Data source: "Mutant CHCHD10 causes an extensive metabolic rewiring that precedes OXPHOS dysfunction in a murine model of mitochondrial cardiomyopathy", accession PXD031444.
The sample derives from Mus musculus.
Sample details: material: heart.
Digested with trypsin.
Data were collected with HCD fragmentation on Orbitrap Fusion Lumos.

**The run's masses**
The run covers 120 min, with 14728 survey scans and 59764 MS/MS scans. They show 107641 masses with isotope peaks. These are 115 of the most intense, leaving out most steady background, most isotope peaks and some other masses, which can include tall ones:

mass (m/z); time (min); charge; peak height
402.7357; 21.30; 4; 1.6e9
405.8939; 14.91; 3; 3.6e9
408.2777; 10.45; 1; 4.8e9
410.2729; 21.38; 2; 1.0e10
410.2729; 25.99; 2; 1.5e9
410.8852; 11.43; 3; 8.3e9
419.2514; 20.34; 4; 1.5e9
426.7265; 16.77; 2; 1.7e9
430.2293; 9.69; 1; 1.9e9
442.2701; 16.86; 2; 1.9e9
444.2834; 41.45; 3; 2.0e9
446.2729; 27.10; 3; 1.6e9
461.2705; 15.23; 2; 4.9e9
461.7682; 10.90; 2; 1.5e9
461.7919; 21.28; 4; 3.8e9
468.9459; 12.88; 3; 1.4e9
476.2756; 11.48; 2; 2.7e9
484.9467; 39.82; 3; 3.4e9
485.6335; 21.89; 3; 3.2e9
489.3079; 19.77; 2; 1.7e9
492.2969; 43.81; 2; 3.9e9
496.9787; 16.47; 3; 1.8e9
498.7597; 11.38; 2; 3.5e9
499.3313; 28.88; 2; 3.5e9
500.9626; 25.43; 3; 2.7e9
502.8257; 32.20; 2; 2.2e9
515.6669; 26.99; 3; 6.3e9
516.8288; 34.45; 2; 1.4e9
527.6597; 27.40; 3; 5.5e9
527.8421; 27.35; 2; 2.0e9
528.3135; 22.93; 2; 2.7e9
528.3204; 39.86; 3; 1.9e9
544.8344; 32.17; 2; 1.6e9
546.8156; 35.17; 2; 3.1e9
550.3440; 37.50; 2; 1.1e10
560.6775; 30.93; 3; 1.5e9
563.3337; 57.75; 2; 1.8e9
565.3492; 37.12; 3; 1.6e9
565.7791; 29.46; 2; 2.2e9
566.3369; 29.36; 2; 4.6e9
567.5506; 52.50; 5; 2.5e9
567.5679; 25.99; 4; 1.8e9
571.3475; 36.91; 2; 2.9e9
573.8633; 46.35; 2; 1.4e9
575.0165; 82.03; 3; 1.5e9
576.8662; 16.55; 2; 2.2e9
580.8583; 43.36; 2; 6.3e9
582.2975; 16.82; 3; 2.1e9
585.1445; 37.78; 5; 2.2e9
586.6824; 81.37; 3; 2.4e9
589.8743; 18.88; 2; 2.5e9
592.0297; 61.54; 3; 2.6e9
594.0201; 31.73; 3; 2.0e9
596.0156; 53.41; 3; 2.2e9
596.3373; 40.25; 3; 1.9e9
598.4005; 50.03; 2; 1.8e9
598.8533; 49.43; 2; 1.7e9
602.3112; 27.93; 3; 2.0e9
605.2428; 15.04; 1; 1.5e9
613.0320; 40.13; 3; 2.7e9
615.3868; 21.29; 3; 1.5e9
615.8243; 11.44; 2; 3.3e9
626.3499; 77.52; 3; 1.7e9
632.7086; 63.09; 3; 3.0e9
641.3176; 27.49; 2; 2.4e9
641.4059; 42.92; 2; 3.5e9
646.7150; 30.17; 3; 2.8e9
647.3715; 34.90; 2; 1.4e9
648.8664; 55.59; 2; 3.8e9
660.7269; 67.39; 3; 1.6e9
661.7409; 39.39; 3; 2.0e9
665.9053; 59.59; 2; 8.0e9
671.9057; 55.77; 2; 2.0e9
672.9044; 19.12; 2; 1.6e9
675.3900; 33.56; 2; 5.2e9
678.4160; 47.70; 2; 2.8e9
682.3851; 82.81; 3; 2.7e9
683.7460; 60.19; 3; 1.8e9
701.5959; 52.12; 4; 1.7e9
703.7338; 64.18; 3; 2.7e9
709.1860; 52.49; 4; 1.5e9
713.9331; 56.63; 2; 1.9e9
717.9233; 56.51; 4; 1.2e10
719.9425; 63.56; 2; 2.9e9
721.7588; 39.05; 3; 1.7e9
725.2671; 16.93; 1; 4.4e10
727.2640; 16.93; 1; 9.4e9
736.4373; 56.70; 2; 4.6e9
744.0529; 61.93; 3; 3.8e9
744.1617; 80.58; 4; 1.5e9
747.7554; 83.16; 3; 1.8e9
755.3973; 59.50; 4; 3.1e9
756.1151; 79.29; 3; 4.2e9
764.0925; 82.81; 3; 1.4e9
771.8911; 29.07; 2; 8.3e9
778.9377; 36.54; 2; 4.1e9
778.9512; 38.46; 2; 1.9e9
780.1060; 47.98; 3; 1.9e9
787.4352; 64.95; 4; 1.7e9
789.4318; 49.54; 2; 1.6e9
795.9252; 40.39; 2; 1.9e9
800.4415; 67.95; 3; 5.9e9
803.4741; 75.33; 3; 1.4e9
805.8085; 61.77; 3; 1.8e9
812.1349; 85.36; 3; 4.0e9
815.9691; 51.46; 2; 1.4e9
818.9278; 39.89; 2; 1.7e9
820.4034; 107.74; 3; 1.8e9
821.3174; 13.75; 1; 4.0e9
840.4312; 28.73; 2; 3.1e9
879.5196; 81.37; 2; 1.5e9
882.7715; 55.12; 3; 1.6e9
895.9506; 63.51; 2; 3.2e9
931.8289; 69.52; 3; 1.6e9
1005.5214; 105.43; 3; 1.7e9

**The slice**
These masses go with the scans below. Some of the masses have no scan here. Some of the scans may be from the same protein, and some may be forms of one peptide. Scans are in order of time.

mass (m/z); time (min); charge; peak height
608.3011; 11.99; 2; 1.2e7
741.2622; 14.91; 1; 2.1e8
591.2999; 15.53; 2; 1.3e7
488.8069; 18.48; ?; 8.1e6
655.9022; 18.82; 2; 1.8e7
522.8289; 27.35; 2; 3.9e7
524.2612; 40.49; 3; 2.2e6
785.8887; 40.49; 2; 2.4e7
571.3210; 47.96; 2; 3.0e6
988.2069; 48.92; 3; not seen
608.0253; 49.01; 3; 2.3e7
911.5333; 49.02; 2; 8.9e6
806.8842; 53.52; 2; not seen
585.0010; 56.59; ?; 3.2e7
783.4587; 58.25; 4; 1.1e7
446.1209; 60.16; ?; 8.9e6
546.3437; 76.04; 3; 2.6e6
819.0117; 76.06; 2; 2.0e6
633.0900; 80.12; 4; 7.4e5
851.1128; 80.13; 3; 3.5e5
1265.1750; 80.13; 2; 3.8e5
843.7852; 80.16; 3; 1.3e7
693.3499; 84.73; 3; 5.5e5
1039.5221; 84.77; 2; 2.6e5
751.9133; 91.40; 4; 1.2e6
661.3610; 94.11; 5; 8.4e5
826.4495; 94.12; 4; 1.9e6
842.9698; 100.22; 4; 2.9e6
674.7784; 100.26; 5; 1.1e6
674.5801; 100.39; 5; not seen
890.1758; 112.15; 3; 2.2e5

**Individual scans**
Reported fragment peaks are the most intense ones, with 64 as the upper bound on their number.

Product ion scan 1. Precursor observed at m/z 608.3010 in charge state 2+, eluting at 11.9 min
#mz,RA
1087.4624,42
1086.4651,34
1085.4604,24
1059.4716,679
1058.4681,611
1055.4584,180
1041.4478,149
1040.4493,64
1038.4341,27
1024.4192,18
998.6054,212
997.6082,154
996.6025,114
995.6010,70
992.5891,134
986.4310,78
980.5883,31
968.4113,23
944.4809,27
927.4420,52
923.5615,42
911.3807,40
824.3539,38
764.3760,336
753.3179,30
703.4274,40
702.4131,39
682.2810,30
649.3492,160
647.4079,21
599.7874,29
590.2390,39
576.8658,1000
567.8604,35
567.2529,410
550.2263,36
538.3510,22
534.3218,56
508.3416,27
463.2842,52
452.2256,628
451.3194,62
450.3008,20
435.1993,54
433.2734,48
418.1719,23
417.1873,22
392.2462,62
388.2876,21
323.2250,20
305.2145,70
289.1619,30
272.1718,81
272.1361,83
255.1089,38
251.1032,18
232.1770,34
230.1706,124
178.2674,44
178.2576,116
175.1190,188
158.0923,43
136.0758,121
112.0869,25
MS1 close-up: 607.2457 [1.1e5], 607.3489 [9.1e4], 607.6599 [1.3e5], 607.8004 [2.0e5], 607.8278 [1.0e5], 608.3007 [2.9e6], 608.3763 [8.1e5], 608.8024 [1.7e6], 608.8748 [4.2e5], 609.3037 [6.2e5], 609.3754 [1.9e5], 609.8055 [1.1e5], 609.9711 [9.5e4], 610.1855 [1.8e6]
Peak identities:
175.1190,y1
289.1619,y2
452.2256,y3
567.2529,y4
682.2810,y5
753.3179,y6
824.3539,y7
392.2462,b1
463.2842,b2
534.3218,b3
649.3492,b4
764.3760,b5
927.4420,b6
158.0923,y1-NH3
272.1361,y2-NH3
435.1993,y3-NH3
550.2263,y4-NH3
599.7874,precursor-NH3++
112.0869,imm R-NH3
136.0758,imm Y
305.2145,whole tag
Suggested sequence: [+304.2071]-SAADDYNR (near certain, 99%)
Source protein: Sorting nexin-6 (Snx6, Q6P8X1)

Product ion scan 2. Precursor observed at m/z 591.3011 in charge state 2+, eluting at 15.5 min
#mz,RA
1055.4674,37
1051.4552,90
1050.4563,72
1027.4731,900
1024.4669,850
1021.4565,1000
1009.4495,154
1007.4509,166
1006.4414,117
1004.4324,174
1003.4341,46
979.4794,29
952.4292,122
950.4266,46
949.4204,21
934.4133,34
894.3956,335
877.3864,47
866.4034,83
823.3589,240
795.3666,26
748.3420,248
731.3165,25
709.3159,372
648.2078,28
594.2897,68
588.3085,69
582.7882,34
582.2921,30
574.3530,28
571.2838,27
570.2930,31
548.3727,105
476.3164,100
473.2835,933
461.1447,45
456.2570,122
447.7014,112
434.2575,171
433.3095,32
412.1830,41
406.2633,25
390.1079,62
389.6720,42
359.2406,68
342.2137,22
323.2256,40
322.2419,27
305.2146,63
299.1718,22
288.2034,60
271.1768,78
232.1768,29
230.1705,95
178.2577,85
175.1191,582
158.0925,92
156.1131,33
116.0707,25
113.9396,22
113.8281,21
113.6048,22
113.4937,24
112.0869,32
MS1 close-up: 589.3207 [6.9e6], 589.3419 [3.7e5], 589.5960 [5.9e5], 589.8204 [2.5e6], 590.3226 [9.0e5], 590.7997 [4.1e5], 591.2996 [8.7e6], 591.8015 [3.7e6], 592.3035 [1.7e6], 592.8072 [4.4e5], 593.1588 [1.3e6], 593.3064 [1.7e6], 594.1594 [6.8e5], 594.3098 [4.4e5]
Peak identities:
175.1191,y1
288.2034,y2
359.2406,y3
473.2835,y4
588.3085,y5
748.3420,y6
434.2575,b1
594.2897,b2
709.3159,b3
823.3589,b4
894.3956,b5
158.0925,y1-NH3
271.1768,y2-NH3
342.2137,y3-NH3
456.2570,y4-NH3
571.2838,y5-NH3
731.3165,y6-NH3
406.2633,a1
795.3666,a4
866.4034,a5
582.2921,precursor-H2O++
582.7882,precursor-NH3++
299.1718,NAL internal
390.1079,C[+57.0215]DN internal
461.1447,C[+57.0215]DNA internal
112.0869,imm R-NH3
305.2146,whole tag
Suggested sequence: [+304.2071]-EC[+57.0215]DNALR (near certain, 99%)
Source protein: Talin-1 (Tln1, P26039) (or a close relative)

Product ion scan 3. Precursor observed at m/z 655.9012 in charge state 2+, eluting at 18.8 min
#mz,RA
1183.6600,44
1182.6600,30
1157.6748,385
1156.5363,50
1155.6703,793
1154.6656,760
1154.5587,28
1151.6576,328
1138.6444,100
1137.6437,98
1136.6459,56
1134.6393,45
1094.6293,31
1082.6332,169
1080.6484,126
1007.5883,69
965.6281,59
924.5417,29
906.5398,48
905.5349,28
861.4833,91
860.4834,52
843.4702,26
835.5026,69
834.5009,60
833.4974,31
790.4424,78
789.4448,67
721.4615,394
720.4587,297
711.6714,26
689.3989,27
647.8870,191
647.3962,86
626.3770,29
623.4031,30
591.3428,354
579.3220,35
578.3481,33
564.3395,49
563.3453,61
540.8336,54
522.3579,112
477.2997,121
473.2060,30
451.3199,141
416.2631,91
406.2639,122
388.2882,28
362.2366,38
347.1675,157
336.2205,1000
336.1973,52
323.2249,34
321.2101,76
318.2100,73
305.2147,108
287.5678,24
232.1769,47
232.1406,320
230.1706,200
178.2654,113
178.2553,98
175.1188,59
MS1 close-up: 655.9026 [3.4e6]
Peak identities:
451.3199,y1
522.3579,y2
623.4031,y3
720.4587,y4
834.5009,y5
905.5349,y6
406.2639,b1
477.2997,b2
591.3428,b3
789.4448,b5
860.4834,b6
563.3453,a3
305.2147,whole tag
Suggested sequence: [+304.2071]-TANPTAK[+304.2071] (near certain, 99%)
Source protein: Talin-1 (Tln1, P26039)

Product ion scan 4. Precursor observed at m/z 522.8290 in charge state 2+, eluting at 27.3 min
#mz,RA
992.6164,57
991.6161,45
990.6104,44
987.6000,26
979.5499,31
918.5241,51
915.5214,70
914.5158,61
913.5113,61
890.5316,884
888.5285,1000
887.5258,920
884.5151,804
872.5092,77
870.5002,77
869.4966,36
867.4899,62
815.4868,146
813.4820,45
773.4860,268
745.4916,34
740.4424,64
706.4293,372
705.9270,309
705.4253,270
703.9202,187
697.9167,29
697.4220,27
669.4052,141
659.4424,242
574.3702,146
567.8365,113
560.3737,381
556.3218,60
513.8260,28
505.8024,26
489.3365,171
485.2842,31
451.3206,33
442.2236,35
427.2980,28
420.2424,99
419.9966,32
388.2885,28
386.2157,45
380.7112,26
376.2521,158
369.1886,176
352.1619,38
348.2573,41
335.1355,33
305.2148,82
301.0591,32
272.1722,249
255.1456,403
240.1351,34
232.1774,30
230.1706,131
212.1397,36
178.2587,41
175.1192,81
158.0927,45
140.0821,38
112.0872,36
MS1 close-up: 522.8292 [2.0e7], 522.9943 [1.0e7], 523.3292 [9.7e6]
Peak identities:
175.1192,y1
272.1722,y2
386.2157,y3
485.2842,y4
556.3218,y5
669.4052,y6
376.2521,b1
489.3365,b2
560.3737,b3
659.4424,b4
773.4860,b5
158.0927,y1-NH3
255.1456,y2-NH3
369.1886,y3-NH3
348.2573,a1
745.4916,a5
513.8260,precursor-H2O++
112.0872,imm R-NH3
305.2148,whole tag
Suggested sequence: [+304.2071]-ALAVNPR (near certain, 99%)
Source protein: Talin-1 (Tln1, P26039)

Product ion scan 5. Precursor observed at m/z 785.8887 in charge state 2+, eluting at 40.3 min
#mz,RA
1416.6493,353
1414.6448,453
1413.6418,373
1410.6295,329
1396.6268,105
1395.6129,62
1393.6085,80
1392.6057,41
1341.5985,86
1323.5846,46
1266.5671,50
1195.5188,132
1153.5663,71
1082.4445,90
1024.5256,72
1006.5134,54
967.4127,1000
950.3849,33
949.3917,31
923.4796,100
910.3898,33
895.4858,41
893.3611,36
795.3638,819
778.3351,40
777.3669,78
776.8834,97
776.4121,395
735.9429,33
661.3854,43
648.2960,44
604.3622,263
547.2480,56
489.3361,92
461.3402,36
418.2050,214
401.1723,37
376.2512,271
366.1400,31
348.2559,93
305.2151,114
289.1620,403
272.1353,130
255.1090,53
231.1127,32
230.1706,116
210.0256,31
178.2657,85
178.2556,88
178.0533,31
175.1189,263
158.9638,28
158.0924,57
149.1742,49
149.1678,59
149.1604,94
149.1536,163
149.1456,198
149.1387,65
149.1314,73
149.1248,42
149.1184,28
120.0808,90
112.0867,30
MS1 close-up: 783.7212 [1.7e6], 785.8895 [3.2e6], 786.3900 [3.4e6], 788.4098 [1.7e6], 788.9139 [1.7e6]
Peak identities:
175.1189,y1
289.1620,y2
418.2050,y3
547.2480,y4
648.2960,y5
795.3638,y6
910.3898,y7
967.4127,y8
1082.4445,y9
1195.5188,y10
376.2512,b1
489.3361,b2
604.3622,b3
661.3854,b4
776.4121,b5
923.4796,b6
1024.5256,b7
1153.5663,b8
158.0924,y1-NH3
272.1353,y2-NH3
778.3351,y6-NH3
893.3611,y7-NH3
950.3849,y8-NH3
1006.5134,b7-H2O
348.2559,a1
461.3402,a2
895.4858,a6
776.8834,precursor-H2O++
777.3669,precursor-NH3++
112.0867,imm R-NH3
120.0808,imm F
305.2151,whole tag
Suggested sequence: [+304.2071]-ALDGDFTEENR (near certain, 99%)
Source protein: Talin-1 (Tln1, P26039)

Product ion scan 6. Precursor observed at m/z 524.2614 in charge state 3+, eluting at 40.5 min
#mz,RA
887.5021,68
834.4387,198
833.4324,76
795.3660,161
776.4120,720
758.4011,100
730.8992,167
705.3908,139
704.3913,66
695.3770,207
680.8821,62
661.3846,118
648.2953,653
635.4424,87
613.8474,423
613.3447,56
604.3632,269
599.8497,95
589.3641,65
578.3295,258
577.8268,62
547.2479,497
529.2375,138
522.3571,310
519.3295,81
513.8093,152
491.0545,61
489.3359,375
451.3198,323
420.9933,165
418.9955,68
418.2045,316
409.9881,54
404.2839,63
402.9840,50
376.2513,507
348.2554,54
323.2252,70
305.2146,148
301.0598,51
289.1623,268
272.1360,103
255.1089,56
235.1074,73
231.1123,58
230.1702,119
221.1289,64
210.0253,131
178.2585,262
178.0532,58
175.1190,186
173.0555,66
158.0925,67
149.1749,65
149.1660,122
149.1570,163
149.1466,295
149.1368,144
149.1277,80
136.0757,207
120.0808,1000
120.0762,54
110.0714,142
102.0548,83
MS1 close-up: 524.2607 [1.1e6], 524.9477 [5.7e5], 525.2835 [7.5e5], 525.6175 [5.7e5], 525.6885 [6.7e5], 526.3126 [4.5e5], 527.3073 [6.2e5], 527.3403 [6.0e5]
The same neutral mass as scan 5, in a different charge state and at about the same time. The peaks in common include that scan's b4, b5, y1, y2, y3, y4, y5 and y6.
Peak identities:
175.1190,y1
289.1623,y2
418.2045,y3
547.2479,y4
648.2953,y5
795.3660,y6
376.2513,b1
489.3359,b2
604.3632,b3
661.3846,b4
776.4120,b5
158.0925,y1-NH3
272.1360,y2-NH3
529.2375,y4-H2O
758.4011,b5-H2O
348.2554,a1
173.0555,DG internal
102.0548,imm E
120.0808,imm F
305.2146,whole tag
Suggested sequence: [+304.2071]-ALDGDFTEENR (near certain, 99%)
Source protein: Talin-1 (Tln1, P26039)

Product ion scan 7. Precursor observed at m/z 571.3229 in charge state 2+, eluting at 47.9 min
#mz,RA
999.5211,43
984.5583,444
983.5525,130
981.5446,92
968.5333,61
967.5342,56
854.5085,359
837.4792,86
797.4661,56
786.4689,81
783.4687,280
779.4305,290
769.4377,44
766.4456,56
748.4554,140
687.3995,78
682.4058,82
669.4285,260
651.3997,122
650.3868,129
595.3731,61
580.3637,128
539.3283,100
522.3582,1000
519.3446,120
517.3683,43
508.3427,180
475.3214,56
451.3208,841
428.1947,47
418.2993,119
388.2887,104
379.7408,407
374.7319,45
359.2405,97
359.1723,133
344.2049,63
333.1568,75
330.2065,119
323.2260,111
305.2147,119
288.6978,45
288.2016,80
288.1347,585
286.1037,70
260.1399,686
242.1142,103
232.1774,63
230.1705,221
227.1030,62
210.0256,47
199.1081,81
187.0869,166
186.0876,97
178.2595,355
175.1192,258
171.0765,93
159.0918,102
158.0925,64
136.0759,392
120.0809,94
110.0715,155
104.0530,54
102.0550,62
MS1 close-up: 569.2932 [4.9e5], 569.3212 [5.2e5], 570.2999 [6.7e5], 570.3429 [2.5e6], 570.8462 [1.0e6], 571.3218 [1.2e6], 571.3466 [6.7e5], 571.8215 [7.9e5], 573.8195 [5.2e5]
Peak identities:
451.3208,y1
522.3582,y2
669.4285,y3
783.4687,y4
854.5085,y5
288.1347,b2
359.1723,b3
766.4456,y4-NH3
837.4792,y5-NH3
260.1399,a2
158.0925,AN-CO internal
186.0876,AN internal
333.1568,ANF internal
120.0809,imm F
159.0918,imm W
305.2147,whole tag
Suggested sequence: TWANFAK[+304.2071] (near certain, 99%)
Source protein: Cholinesterase (Bche, Q03311)

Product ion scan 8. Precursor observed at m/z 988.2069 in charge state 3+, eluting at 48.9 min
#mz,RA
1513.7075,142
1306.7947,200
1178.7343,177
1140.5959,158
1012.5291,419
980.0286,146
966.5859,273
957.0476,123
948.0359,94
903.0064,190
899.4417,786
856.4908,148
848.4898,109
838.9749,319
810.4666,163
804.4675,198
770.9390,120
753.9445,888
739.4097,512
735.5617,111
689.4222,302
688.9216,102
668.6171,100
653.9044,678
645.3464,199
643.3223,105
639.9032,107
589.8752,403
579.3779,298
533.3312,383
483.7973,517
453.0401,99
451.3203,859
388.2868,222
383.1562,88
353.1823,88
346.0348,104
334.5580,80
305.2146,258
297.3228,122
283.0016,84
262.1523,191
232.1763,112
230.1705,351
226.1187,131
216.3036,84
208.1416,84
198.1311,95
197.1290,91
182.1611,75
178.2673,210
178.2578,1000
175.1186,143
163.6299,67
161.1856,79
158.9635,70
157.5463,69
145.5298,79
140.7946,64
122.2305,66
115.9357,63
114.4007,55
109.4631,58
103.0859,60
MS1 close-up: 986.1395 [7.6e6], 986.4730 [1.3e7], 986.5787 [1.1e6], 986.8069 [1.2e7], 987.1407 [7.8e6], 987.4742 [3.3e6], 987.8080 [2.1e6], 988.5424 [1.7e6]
Peak identities:
451.3203,y1
579.3779,y2
739.4097,y3
899.4417,y4
1012.5291,y5
1140.5959,y6
966.5859,b3
483.7973,b3++
533.3312,b4++
1178.7343,b5
589.8752,b5++
1306.7947,b6
653.9044,b6++
689.4222,b7++
753.9445,b8++
804.4675,b9++
838.9749,b10-H2O++
903.0064,b11-H2O++
305.2146,whole tag
Suggested sequence: [+304.2071]-NK[+304.2071]DVLQAETSQQLC[+57.0215]C[+57.0215]QK[+304.2071] (near certain, 99%)
Source protein: Sorting nexin-6 (Snx6, Q6P8X1)

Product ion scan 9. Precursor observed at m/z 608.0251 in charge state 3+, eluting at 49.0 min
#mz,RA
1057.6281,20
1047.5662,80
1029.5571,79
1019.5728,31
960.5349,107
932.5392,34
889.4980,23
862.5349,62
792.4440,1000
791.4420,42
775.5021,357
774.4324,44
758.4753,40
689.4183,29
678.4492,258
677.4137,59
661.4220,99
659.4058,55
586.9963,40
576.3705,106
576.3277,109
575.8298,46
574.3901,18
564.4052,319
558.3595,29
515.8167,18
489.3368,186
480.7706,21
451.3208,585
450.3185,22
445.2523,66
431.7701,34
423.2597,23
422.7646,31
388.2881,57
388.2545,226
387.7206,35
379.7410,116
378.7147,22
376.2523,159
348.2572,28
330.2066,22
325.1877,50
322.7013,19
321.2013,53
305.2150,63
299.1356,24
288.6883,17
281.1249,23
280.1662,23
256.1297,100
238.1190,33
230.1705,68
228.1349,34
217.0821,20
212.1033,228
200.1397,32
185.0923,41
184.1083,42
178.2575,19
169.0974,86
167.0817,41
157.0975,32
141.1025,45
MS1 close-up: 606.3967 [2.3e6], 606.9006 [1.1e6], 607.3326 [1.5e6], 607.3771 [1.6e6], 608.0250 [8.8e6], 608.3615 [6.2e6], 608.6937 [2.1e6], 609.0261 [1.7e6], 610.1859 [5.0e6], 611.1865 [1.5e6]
Peak identities:
451.3208,y1
564.4052,y2
678.4492,y3
775.5021,y4
388.2545,y4++
862.5349,y5
431.7701,y5++
515.8167,y7++
445.2523,y10+++
376.2523,b1
489.3368,b2
576.3705,b3
677.4137,b4
792.4440,b5
889.4980,b6
960.5349,b7
1047.5662,b8
661.4220,y3-NH3
758.4753,y4-NH3
379.7410,y4-NH3++
422.7646,y5-H2O++
423.2597,y5-NH3++
558.3595,b3-H2O
659.4058,b4-H2O
774.4324,b5-H2O
1029.5571,b8-H2O
348.2572,a1
932.5392,a7
1019.5728,a8
141.1025,PA-CO internal
157.0975,SP-CO internal
167.0817,SP-H2O internal
169.0974,PA internal
184.1083,PN-CO internal
185.0923,SP internal
200.1397,NL-CO internal
212.1033,PN internal
217.0821,TD internal
228.1349,NL internal
238.1190,PAS-H2O internal
256.1297,PAS internal
281.1249,SPN-H2O internal
299.1356,SPN internal
325.1877,PNL internal
305.2150,whole tag
Suggested sequence: [+304.2071]-ALSTDPASPNLK[+304.2071] (near certain, 99%)
Source protein: Talin-1 (Tln1, P26039)

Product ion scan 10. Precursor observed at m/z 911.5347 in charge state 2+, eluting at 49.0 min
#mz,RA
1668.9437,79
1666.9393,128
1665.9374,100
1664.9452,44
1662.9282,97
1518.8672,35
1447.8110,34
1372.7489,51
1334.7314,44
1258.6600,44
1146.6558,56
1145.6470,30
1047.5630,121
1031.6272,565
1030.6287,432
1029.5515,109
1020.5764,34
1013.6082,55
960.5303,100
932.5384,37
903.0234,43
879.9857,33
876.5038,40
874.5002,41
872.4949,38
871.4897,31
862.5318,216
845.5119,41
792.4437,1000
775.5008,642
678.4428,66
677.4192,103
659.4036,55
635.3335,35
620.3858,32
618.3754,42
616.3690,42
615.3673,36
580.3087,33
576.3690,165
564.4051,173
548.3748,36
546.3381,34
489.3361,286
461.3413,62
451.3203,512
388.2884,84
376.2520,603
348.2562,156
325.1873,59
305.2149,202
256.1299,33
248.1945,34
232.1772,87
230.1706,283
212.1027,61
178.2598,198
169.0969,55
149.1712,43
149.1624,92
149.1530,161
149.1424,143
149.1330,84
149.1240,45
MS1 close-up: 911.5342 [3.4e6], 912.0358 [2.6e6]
Same neutral mass as scan 9, at another charge and at about the same time. Shared peaks include scan 9's b5, b7, b8, y1, y2, y3, y4 and y5.
Peak identities:
451.3203,y1
564.4051,y2
678.4428,y3
775.5008,y4
862.5318,y5
1030.6287,y7
1145.6470,y8
376.2520,b1
489.3361,b2
576.3690,b3
677.4192,b4
792.4437,b5
960.5303,b7
1047.5630,b8
1258.6600,b10
845.5119,y5-NH3
659.4036,b4-H2O
871.4897,b6-H2O
1029.5515,b8-H2O
348.2562,a1
461.3413,a2
548.3748,a3
932.5384,a7
903.0234,precursor-NH3++
169.0969,PA internal
212.1027,PN internal
256.1299,PAS internal
325.1873,PNL internal
580.3087,PASPNL internal
305.2149,whole tag
Suggested sequence: [+304.2071]-ALSTDPASPNLK[+304.2071] (near certain, 99%)
Source protein: Talin-1 (Tln1, P26039)

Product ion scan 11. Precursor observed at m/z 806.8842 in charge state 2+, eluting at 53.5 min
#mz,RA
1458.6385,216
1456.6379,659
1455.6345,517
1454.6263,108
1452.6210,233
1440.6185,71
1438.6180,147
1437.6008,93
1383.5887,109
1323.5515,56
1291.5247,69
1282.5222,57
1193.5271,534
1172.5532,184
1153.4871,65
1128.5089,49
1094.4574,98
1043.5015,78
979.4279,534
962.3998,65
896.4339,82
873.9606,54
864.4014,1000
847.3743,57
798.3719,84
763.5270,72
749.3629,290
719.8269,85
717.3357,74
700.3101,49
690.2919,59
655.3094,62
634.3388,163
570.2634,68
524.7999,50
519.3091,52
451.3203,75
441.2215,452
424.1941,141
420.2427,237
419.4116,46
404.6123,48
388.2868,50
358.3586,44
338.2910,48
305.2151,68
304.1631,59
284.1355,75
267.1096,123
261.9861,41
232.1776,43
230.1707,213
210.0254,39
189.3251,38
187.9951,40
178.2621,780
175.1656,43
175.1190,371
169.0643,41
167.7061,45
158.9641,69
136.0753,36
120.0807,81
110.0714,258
Peak identities:
175.1190,y1
304.1631,y2
441.2215,y3
570.2634,y4
717.3357,y5
864.4014,y6
979.4279,y7
1094.4574,y8
1193.5271,y9
420.2427,b1
519.3091,b2
634.3388,b3
749.3629,b4
896.4339,b5
1043.5015,b6
1172.5532,b7
655.3094,b8++
719.8269,b9++
424.1941,y3-NH3
700.3101,y5-NH3
847.3743,y6-NH3
962.3998,y7-NH3
798.3719,precursor-NH3++
267.1096,EH internal
110.0714,imm H
120.0807,imm F
305.2151,whole tag
Suggested sequence: [+304.2071]-DVDDFFEHER (near certain, 99%)
Source protein: Sorting nexin-6 (Snx6, Q6P8X1)

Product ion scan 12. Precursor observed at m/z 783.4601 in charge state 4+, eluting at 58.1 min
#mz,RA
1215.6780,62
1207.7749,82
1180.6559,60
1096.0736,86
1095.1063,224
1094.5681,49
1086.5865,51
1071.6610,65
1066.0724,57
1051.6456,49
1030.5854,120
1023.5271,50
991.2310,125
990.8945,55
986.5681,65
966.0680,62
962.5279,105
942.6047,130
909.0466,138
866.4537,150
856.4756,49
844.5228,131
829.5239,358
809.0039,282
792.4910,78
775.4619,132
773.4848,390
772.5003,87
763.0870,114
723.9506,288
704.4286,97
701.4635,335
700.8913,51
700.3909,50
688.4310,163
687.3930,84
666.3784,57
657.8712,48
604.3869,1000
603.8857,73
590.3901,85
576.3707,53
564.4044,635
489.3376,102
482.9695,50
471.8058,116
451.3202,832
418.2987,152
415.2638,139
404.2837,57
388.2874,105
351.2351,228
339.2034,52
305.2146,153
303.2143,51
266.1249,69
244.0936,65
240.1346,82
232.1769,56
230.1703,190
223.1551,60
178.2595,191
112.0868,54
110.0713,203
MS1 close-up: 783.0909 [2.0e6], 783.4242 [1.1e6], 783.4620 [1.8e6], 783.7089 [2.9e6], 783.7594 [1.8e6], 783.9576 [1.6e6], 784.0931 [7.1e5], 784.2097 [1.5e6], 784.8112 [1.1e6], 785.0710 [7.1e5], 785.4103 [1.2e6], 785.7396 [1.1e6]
Peak identities:
451.3202,y1
564.4044,y2
701.4635,y3
351.2351,y3++
772.5003,y4
829.5239,y5
415.2638,y5++
942.6047,y6
471.8058,y6++
657.8712,y9++
962.5279,y16++
418.2987,b1
489.3376,b2
576.3707,b3
704.4286,b4
775.4619,b5
1207.7749,b6
604.3869,b6++
688.4310,b8++
723.9506,b9++
773.4848,b10++
809.0039,b11++
844.5228,b12++
909.0466,b13++
966.0680,b14++
1030.5854,b15++
1095.1063,b16++
1215.6780,b19++
856.4756,b20+++
1086.5865,b16-NH3++
240.1346,PAA internal
244.0936,EN internal
266.1249,GAH internal
339.2034,PAAV internal
110.0713,imm H
305.2146,whole tag
Suggested sequence: [+304.2071]-LASQAK[+304.2071]PAAVAAENEEIGAHIK[+304.2071] (near certain, 99%)
Source protein: Talin-1 (Tln1, P26039)

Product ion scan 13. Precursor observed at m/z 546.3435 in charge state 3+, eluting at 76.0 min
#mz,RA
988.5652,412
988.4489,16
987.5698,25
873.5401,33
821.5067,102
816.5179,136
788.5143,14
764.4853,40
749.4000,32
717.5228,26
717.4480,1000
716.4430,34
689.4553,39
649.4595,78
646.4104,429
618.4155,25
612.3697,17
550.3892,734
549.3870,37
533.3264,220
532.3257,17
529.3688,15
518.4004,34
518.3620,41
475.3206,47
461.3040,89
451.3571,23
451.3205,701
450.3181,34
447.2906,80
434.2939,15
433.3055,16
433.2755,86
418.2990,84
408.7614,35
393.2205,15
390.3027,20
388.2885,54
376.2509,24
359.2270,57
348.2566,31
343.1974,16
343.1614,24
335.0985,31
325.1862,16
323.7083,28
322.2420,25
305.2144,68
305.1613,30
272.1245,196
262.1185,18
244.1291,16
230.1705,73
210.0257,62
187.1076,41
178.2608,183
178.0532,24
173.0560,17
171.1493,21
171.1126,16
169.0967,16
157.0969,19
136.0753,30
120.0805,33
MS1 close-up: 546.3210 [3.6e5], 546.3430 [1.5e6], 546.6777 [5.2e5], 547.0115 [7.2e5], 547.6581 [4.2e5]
Peak identities:
451.3205,y1
550.3892,y2
649.4595,y3
764.4853,y4
821.5067,y5
418.2990,b1
533.3264,b2
646.4104,b3
717.4480,b4
816.5179,b5
873.5401,b6
988.5652,b7
434.2939,y1-NH3
390.3027,a1
618.4155,a3
689.4553,a4
157.0969,VG internal
171.1126,AV internal
173.0560,GD internal
272.1245,VGD internal
343.1614,AVGD internal
305.2144,whole tag
Suggested sequence: [+304.2071]-IDLAVGDVVK[+304.2071] (near certain, 99%)
Source protein: Fermitin family homolog 3 (Fermt3, Q8K1B8)

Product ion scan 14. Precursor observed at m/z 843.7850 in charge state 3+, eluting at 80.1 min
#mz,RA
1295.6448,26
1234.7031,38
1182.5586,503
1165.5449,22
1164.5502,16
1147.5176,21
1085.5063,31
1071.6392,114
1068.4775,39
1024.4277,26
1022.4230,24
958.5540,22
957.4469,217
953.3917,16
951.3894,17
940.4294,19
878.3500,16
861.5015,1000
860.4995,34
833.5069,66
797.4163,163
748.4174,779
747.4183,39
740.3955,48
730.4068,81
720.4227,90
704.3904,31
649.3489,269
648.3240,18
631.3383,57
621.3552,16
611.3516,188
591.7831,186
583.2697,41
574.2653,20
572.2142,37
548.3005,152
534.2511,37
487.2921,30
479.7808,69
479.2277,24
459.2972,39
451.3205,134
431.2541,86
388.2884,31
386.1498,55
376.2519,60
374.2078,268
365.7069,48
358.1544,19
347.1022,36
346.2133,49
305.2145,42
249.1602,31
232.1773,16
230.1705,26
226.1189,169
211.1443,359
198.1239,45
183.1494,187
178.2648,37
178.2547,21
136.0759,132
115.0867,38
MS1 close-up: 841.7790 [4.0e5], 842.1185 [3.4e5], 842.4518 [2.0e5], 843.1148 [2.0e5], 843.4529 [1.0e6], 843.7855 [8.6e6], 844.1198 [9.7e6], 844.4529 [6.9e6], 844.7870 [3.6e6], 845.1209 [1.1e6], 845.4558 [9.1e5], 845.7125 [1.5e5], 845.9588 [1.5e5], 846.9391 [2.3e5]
Peak identities:
451.3205,y1
611.3516,y2
740.3955,y3
797.4163,y4
957.4469,y5
479.2277,y5++
1085.5063,y6
1182.5586,y7
591.7831,y7++
1295.6448,y8
648.3240,y8++
376.2519,b1
548.3005,b3
649.3489,b4
748.4174,b5
861.5015,b6
958.5540,b7
1071.6392,b8
1234.7031,b9
1068.4775,y6-NH3
534.2511,y6-H2O++
1164.5502,y7-H2O
583.2697,y7-NH3++
631.3383,b4-H2O
730.4068,b5-H2O
621.3552,a4
720.4227,a5
833.5069,a6
183.1494,IP-CO internal
198.1239,PQ-CO internal
211.1443,IP internal
226.1189,PQ internal
347.1022,C[+57.0215]GE internal
374.2078,PLY internal
386.1498,PQC[+57.0215] internal
487.2921,IPLY internal
572.2142,PQC[+57.0215]GE internal
136.0759,imm Y
305.2145,whole tag
1165.5449,y7-H2O M+1
Suggested sequence: [+304.2071]-AGDTVIPLYIPQC[+57.0215]GEC[+57.0215]K[+304.2071] (near certain, 99%)
Source protein: Alcohol dehydrogenase class-3 (Adh5, P28474)

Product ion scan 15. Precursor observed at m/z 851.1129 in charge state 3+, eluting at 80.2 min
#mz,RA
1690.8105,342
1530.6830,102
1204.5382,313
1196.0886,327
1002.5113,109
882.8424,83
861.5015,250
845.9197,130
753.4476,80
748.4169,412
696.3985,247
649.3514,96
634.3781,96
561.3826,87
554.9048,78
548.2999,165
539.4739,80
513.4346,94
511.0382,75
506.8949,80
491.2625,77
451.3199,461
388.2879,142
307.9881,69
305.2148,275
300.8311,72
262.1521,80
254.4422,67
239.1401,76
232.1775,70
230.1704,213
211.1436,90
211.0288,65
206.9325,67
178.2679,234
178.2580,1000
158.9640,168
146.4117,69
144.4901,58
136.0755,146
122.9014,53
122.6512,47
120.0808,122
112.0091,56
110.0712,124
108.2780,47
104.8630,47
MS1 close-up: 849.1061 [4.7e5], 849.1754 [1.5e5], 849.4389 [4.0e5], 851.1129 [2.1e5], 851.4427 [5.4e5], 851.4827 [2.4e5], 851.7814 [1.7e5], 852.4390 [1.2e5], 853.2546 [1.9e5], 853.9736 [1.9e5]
Peak identities:
451.3199,y1
1204.5382,y7
1690.8105,y11
845.9197,y11++
1002.5113,y14++
548.2999,b3
649.3514,b4
748.4169,b5
861.5015,b6
136.0755,imm Y
305.2148,whole tag
Suggested sequence: [+304.2071]-AGDTVIPLYIPQC[+57.0215]GEC[+57.0215]K[+304.2071] with a sodium ion in place of a proton (+21.982 Da) (unlocalised) (toss-up, 40%)
Source protein: Alcohol dehydrogenase class-3 (Adh5, P28474), if the peptide is right

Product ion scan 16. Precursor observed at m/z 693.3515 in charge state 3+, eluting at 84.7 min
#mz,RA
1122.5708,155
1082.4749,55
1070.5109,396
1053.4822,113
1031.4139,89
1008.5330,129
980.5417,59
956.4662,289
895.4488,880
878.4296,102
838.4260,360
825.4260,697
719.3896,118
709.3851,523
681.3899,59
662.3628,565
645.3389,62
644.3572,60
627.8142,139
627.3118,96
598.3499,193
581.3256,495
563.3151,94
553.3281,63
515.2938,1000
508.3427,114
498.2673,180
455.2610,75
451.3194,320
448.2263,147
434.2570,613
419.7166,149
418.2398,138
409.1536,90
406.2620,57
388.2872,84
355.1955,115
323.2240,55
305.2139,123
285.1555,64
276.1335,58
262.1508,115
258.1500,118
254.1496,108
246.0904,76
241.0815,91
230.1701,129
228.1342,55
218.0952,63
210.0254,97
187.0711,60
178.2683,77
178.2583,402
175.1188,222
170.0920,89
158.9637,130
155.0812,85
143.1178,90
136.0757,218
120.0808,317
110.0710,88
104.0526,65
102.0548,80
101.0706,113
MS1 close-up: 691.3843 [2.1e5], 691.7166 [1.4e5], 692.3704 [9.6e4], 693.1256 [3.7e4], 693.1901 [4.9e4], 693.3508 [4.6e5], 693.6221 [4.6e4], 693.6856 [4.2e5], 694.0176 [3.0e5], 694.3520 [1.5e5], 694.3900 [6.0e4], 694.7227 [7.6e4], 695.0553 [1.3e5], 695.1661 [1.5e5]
Peak identities:
175.1188,y1
262.1508,y2
418.2398,y4
515.2938,y5
258.1500,y5++
662.3628,y6
825.4260,y7
956.4662,y8
1070.5109,y9
434.2570,b1
581.3256,b2
709.3851,b3
838.4260,b4
895.4488,b5
1008.5330,b6
1122.5708,b7
498.2673,y5-NH3
644.3572,y6-H2O
645.3389,y6-NH3
1053.4822,y9-NH3
563.3151,b2-H2O
878.4296,b5-NH3
406.2620,a1
553.3281,a2
681.3899,a3
980.5417,a6
155.0812,PG internal
187.0711,EG internal
218.0952,NM-CO internal
228.1342,LN internal
246.0904,NM internal
254.1496,PGV internal
276.1335,FQ internal
285.1555,GLN internal
409.1536,NMY internal
101.0706,imm Q
102.0548,imm E
104.0526,imm M
120.0808,imm F
136.0757,imm Y
305.2139,whole tag
Suggested sequence: [+304.2071]-EFQEGLNMYFPGVSR (near certain, 99%)
Source protein: Cholinesterase (Bche, Q03311)

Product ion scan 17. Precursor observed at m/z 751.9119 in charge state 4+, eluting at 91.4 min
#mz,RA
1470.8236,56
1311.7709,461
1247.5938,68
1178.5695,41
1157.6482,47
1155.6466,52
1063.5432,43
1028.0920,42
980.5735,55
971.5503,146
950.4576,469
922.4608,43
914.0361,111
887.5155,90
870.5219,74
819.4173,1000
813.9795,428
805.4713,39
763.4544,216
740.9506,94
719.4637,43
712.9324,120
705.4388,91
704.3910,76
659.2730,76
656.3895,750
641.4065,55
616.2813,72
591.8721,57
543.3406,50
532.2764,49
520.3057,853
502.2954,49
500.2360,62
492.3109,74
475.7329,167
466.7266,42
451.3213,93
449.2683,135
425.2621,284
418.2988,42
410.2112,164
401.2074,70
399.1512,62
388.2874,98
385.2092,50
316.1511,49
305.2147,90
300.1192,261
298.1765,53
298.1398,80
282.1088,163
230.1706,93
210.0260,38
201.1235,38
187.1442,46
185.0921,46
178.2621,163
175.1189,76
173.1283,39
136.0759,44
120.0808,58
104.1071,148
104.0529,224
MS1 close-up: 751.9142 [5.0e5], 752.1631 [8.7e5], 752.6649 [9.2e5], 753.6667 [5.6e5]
Peak identities:
175.1189,y1
425.2621,y3
543.3406,y6++
1311.7709,y8
656.3895,y8++
712.9324,y9++
763.4544,y10++
813.9795,y11++
870.5219,y12++
914.0361,y13++
971.5503,y14++
1028.0920,y15++
449.2683,b2
520.3057,b3
704.3910,b5
819.4173,b6
950.4576,b7
1063.5432,b8
1178.5695,b9
805.4713,y11-NH3++
502.2954,b3-H2O
1247.5938,b10-H2O
492.3109,a3
922.4608,a7
173.1283,SL-CO internal
185.0921,PS internal
201.1235,SL internal
282.1088,PSD-H2O internal
298.1398,LDS-H2O internal
300.1192,PSD internal
316.1511,LDS internal
659.2730,PSDMLD internal
887.5155,PELK[+304.2071]D internal
104.0529,imm M
305.2147,whole tag
Suggested sequence: [+304.2071]-GSAPSDMLDSLTTIPELK[+304.2071]DHLR (near certain, 99%)
Source protein: Fermitin family homolog 3 (Fermt3, Q8K1B8)

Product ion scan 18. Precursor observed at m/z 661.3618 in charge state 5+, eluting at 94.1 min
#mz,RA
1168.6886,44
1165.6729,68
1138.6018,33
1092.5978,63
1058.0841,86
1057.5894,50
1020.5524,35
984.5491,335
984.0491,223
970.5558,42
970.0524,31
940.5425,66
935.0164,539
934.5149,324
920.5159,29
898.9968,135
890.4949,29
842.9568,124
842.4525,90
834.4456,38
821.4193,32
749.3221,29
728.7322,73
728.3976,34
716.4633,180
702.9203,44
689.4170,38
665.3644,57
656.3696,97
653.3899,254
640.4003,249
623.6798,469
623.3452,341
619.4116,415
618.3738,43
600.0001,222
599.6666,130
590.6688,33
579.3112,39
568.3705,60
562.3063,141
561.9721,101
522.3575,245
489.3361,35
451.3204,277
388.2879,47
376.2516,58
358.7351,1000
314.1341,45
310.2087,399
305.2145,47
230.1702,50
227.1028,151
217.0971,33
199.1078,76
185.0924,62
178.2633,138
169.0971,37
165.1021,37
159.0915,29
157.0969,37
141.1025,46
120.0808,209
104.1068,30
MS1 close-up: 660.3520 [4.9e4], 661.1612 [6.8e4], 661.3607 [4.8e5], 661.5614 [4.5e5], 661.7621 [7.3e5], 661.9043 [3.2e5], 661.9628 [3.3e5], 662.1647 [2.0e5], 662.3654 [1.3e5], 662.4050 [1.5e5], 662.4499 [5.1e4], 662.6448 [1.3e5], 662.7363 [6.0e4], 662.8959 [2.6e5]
Peak identities:
451.3204,y1
522.3575,y2
619.4116,y3
310.2087,y3++
716.4633,y4
358.7351,y4++
376.2516,b1
489.3361,b2
618.3738,b3
689.4170,b4
1020.5524,b7
579.3112,b8++
842.4525,b12++
561.9721,b12+++
898.9968,b13++
599.6666,b13+++
934.5149,b14++
623.3452,b14+++
984.0491,b15++
656.3696,b15+++
1057.5894,b16++
141.1025,PA-CO internal
157.0969,SP-CO internal
169.0971,PA internal
185.0924,SP internal
199.1078,PE-CO internal
227.1028,PE internal
314.1341,SPE internal
120.0808,imm F
305.2145,whole tag
562.3063,b12+++ M+1
600.0001,b13+++ M+1
623.6798,b14+++ M+1
842.9568,b12++ M+1
935.0164,b14++ M+1
984.5491,b15++ M+1
1058.0841,b16++ M+1
Suggested sequence: [+304.2071]-ALEATTEHIRQELAVFC[+57.0215]SPEPPAK[+304.2071] (near certain, 99%)
Source protein: Talin-1 (Tln1, P26039)

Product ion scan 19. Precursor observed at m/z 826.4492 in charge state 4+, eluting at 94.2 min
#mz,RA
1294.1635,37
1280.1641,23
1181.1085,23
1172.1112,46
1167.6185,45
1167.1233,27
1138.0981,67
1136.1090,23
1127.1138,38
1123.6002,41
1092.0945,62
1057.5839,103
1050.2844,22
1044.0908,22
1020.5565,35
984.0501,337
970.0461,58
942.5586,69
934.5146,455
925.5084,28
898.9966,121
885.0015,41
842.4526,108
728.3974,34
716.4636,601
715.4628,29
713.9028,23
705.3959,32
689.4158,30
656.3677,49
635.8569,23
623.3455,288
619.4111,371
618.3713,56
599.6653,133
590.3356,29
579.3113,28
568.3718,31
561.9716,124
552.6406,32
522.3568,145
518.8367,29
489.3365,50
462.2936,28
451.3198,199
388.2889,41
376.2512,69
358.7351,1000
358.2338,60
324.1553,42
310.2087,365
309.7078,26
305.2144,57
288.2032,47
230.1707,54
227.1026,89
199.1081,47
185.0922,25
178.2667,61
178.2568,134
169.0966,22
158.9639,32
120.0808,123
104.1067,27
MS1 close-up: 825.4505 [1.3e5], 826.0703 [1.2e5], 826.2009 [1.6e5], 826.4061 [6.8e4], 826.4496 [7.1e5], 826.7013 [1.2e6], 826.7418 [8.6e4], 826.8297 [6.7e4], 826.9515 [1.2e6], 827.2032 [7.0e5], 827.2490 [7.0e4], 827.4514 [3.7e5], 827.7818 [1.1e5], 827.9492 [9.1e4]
The same neutral mass as scan 18, at another charge and at about the same time. The peaks in common include scan 18's b15+++, b16++, y1, y2, y3, y3++, y4 and y4++.
Peak identities:
451.3198,y1
522.3568,y2
619.4111,y3
310.2087,y3++
716.4636,y4
358.7351,y4++
942.5586,y6
376.2512,b1
489.3365,b2
689.4158,b4
1020.5565,b7
579.3113,b8++
635.8569,b9++
713.9028,b10++
842.4526,b12++
561.9716,b12+++
898.9966,b13++
599.6653,b13+++
934.5146,b14++
623.3455,b14+++
984.0501,b15++
656.3677,b15+++
1057.5839,b16++
705.3959,b16+++
1181.1085,b18++
1294.1635,b20++
925.5084,b14-H2O++
1172.1112,b18-H2O++
169.0966,PA internal
185.0922,SP internal
199.1081,PE-CO internal
227.1026,PE internal
324.1553,PEP internal
120.0808,imm F
305.2144,whole tag
Suggested sequence: [+304.2071]-ALEATTEHIRQELAVFC[+57.0215]SPEPPAK[+304.2071] (near certain, 99%)
Source protein: Talin-1 (Tln1, P26039)

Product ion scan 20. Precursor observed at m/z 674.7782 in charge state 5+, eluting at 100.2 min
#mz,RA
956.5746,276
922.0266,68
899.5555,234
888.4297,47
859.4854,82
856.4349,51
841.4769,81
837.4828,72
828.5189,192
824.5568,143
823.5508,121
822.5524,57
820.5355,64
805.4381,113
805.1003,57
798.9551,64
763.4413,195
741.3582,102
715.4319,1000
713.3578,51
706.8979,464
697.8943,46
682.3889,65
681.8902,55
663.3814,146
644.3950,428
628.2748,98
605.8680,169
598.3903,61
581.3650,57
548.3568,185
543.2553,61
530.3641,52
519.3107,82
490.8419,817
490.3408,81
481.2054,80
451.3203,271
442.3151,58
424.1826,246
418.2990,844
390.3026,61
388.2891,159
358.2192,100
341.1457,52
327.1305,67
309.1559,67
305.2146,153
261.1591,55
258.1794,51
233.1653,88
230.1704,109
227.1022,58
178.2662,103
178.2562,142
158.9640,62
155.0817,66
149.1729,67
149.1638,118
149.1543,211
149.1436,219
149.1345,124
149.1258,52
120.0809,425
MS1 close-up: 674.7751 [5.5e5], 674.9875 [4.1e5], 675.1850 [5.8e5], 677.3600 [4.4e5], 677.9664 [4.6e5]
Peak identities:
451.3203,y1
442.3151,y2++
490.8419,y3++
548.3568,y4++
605.8680,y5++
663.3814,y6++
706.8979,y7++
763.4413,y8++
922.0266,y11++
805.1003,y16+++
418.2990,b1
644.3950,b3
715.4319,b4
828.5189,b5
899.5555,b6
956.5746,b7
697.8943,y7-H2O++
390.3026,a1
155.0817,GP internal
227.1022,PE internal
233.1653,LF-CO internal
261.1591,LF internal
309.1559,PPN internal
327.1305,PND internal
424.1826,PPND internal
530.3641,PK[+304.2071] internal
628.2748,PPNDFG internal
120.0809,imm F
305.2146,whole tag
805.4381,y16+++ M+1
Suggested sequence: [+304.2071]-IPEALAGPPNDFGLFLSDDDPK[+304.2071]K[+304.2071] isolated at M+1 (very likely, 95%); alternatively [+304.2071]-IPEALAGPPN[+0.9840]DFGLFLSDDDPK[+304.2071]K[+304.2071] (long shot, 5%)
Deamidation and a 13C precursor both add about 1 Da.
Source protein: Talin-1 (Tln1, P26039)

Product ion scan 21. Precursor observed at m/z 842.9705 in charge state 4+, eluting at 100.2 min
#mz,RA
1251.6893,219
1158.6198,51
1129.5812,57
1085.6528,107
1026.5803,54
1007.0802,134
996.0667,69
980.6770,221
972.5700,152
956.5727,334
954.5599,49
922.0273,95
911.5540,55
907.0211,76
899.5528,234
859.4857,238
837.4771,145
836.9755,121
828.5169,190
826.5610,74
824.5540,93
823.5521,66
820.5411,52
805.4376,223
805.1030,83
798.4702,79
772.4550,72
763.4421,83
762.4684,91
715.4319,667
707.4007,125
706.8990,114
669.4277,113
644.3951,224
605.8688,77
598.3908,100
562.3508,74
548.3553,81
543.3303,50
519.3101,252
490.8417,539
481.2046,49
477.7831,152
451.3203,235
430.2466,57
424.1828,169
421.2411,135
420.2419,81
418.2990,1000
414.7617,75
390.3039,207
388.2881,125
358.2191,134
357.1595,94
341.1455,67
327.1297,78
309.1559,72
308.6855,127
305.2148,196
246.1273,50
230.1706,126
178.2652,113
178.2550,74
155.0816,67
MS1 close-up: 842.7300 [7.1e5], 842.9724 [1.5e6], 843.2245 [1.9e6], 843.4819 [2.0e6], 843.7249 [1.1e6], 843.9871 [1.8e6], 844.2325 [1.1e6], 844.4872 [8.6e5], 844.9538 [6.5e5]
Peak identities:
451.3203,y1
980.6770,y3
490.8417,y3++
548.3553,y4++
605.8688,y5++
706.8990,y7++
763.4421,y8++
836.9755,y9++
922.0273,y11++
1158.6198,y15++
805.1030,y16+++
418.2990,b1
644.3951,b3
715.4319,b4
828.5169,b5
899.5528,b6
956.5727,b7
390.3039,a1
155.0816,GP internal
309.1559,PPN internal
327.1297,PND internal
424.1828,PPND internal
305.2148,whole tag
707.4007,y7++ M+1
805.4376,y16+++ M+1
837.4771,y9++ M+1
Suggested sequence: [+304.2071]-IPEALAGPPNDFGLFLSDDDPK[+304.2071]K[+304.2071] (near certain, 99%)
Source protein: Talin-1 (Tln1, P26039)
Likely also present: [+304.2071]-DVPVGSIIC[+57.0215]ITVEK[+304.2071]PQDIEAFK[+304.2071], 4+, precursor 843.49. Ions: b2 519.3101, y2 598.3908, y3 669.4277, b5 772.4550, y4 798.4702, b6 859.4857, y5 911.5540, b7 972.5700, y6 1026.5803, b8 1085.6528, y8 1251.6893

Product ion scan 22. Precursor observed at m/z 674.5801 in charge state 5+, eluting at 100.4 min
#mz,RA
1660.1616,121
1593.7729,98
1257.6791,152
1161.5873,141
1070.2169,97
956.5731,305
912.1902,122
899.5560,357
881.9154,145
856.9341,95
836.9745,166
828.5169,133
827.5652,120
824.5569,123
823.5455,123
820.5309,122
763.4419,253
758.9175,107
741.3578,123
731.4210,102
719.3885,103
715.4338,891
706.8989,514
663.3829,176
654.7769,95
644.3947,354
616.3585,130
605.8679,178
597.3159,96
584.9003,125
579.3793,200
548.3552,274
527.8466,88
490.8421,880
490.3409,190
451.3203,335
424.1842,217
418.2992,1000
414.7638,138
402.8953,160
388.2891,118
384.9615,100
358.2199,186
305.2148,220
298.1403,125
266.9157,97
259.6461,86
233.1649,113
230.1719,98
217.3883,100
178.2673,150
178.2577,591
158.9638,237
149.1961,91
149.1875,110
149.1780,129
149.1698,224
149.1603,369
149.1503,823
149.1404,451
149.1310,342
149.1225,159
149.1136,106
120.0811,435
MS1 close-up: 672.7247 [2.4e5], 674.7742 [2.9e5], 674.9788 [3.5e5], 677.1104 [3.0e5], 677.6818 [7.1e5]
The same neutral mass as scan 21, at another charge and at about the same time. Recurring here: scan 21's b7, y1, y3++, y4++, y5++, y7++, y8++ and y9++.
Peak identities:
451.3203,y1
490.8421,y3++
548.3552,y4++
605.8679,y5++
663.3829,y6++
706.8989,y7++
763.4419,y8++
836.9745,y9++
418.2992,b1
644.3947,b3
715.4338,b4
828.5169,b5
899.5560,b6
956.5731,b7
298.1403,PEA internal
424.1842,PPND internal
120.0811,imm F
305.2148,whole tag
Suggested sequence: [+304.2071]-IPEALAGPPNDFGLFLSDDDPK[+304.2071]K[+304.2071] (near certain, 99%)
Source protein: Talin-1 (Tln1, P26039)

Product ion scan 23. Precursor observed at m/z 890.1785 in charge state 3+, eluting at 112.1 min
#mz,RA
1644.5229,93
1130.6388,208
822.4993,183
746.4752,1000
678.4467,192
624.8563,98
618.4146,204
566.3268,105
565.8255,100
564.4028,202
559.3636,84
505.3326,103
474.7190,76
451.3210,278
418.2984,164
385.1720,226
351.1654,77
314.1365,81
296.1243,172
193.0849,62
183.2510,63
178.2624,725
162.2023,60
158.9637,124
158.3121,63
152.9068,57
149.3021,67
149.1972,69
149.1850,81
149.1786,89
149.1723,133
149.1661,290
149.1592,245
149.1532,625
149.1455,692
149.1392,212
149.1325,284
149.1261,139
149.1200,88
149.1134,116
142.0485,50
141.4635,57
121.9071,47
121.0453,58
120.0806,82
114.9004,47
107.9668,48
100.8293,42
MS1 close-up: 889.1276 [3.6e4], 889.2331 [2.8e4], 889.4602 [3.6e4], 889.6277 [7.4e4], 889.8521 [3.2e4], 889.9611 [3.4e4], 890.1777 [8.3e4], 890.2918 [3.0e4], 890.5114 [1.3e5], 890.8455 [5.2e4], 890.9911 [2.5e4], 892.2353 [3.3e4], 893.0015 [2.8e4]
Peak identities:
451.3210,y1
564.4028,y2
678.4467,y3
822.4993,y5
418.2984,b1
505.3326,b2
618.4146,b3
746.4752,b4
1130.6388,b8
296.1243,PSE-H2O internal
314.1365,PSE internal
385.1720,PSEA internal
120.0806,imm F
Suggested sequence: [+304.2071]-LSLQPSEAIFLDDLGSNLK[+304.2071] (near certain, 99%)
Source protein: Acyl-CoA dehydrogenase family member 10 (Acad10, Q8K370)

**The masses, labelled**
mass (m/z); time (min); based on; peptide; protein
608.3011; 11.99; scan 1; [+304.2071]-SAADDYNR; Snx6
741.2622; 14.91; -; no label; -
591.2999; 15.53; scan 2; [+304.2071]-EC[+57.0215]DNALR; Tln1 (or a close relative)
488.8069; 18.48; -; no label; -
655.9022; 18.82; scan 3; [+304.2071]-TANPTAK[+304.2071]; Tln1
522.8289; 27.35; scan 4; [+304.2071]-ALAVNPR; Tln1
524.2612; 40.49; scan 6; [+304.2071]-ALDGDFTEENR; Tln1
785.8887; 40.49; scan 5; [+304.2071]-ALDGDFTEENR; Tln1
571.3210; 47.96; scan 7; TWANFAK[+304.2071]; Bche
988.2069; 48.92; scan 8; [+304.2071]-NK[+304.2071]DVLQAETSQQLC[+57.0215]C[+57.0215]QK[+304.2071]; Snx6
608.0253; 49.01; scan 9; [+304.2071]-ALSTDPASPNLK[+304.2071]; Tln1
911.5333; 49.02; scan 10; [+304.2071]-ALSTDPASPNLK[+304.2071]; Tln1
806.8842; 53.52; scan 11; [+304.2071]-DVDDFFEHER; Snx6
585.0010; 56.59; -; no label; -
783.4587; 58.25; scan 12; [+304.2071]-LASQAK[+304.2071]PAAVAAENEEIGAHIK[+304.2071]; Tln1
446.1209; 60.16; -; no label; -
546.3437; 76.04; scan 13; [+304.2071]-IDLAVGDVVK[+304.2071]; Fermt3
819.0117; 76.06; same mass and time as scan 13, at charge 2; [+304.2071]-IDLAVGDVVK[+304.2071]; Fermt3
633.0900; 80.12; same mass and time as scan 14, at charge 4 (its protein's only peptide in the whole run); [+304.2071]-AGDTVIPLYIPQC[+57.0215]GEC[+57.0215]K[+304.2071]; Adh5 (rests on one peptide)
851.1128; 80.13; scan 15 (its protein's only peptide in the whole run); [+304.2071]-AGDTVIPLYIPQC[+57.0215]GEC[+57.0215]K[+304.2071] plus a sodium ion in place of a proton (+21.982 Da), site not determined (only a guess); Adh5, if the peptide is right (rests on one peptide)
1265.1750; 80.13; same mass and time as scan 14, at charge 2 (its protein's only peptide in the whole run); [+304.2071]-AGDTVIPLYIPQC[+57.0215]GEC[+57.0215]K[+304.2071]; Adh5 (rests on one peptide)
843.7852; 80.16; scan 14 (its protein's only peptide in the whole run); [+304.2071]-AGDTVIPLYIPQC[+57.0215]GEC[+57.0215]K[+304.2071]; Adh5 (rests on one peptide)
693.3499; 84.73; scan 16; [+304.2071]-EFQEGLNMYFPGVSR; Bche
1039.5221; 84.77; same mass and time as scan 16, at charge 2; [+304.2071]-EFQEGLNMYFPGVSR; Bche
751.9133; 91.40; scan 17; [+304.2071]-GSAPSDMLDSLTTIPELK[+304.2071]DHLR; Fermt3
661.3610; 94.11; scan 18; [+304.2071]-ALEATTEHIRQELAVFC[+57.0215]SPEPPAK[+304.2071]; Tln1
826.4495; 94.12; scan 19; [+304.2071]-ALEATTEHIRQELAVFC[+57.0215]SPEPPAK[+304.2071]; Tln1
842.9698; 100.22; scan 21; [+304.2071]-IPEALAGPPNDFGLFLSDDDPK[+304.2071]K[+304.2071]; Tln1
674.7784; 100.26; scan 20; [+304.2071]-IPEALAGPPNDFGLFLSDDDPK[+304.2071]K[+304.2071] isolated at M+1; Tln1
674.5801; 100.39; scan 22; [+304.2071]-IPEALAGPPNDFGLFLSDDDPK[+304.2071]K[+304.2071]; Tln1
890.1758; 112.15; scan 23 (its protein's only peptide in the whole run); [+304.2071]-LSLQPSEAIFLDDLGSNLK[+304.2071]; Acad10 (rests on one peptide)

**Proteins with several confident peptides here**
- Scans 1, 8 and 11: 3 peptides of Sorting nexin-6 (Snx6, Q6P8X1). These scans cover residues 205-214, 240-247 and 334-350 of its 406 residues.
- Scans 2, 3, 4, 5, 6, 9, 10, 12, 18, 19, 20, 21 and 22: 8 peptides of Talin-1 (Tln1, P26039). These scans cover residues 36-58, 1321-1332, 1362-1368, 1516-1522, 1545-1555, 1619-1625, 1896-1917 and 2145-2168 of its 2541 residues. 1 of the peptides could also come from a close relative.
- Scans 7 and 16: 2 peptides of Cholinesterase (Bche, Q03311). These scans cover residues 378-392 and 499-505 of its 603 residues.
- Scans 13 and 17: 2 peptides of Fermitin family homolog 3 (Fermt3, Q8K1B8). These scans cover residues 336-357 and 579-588 of its 665 residues.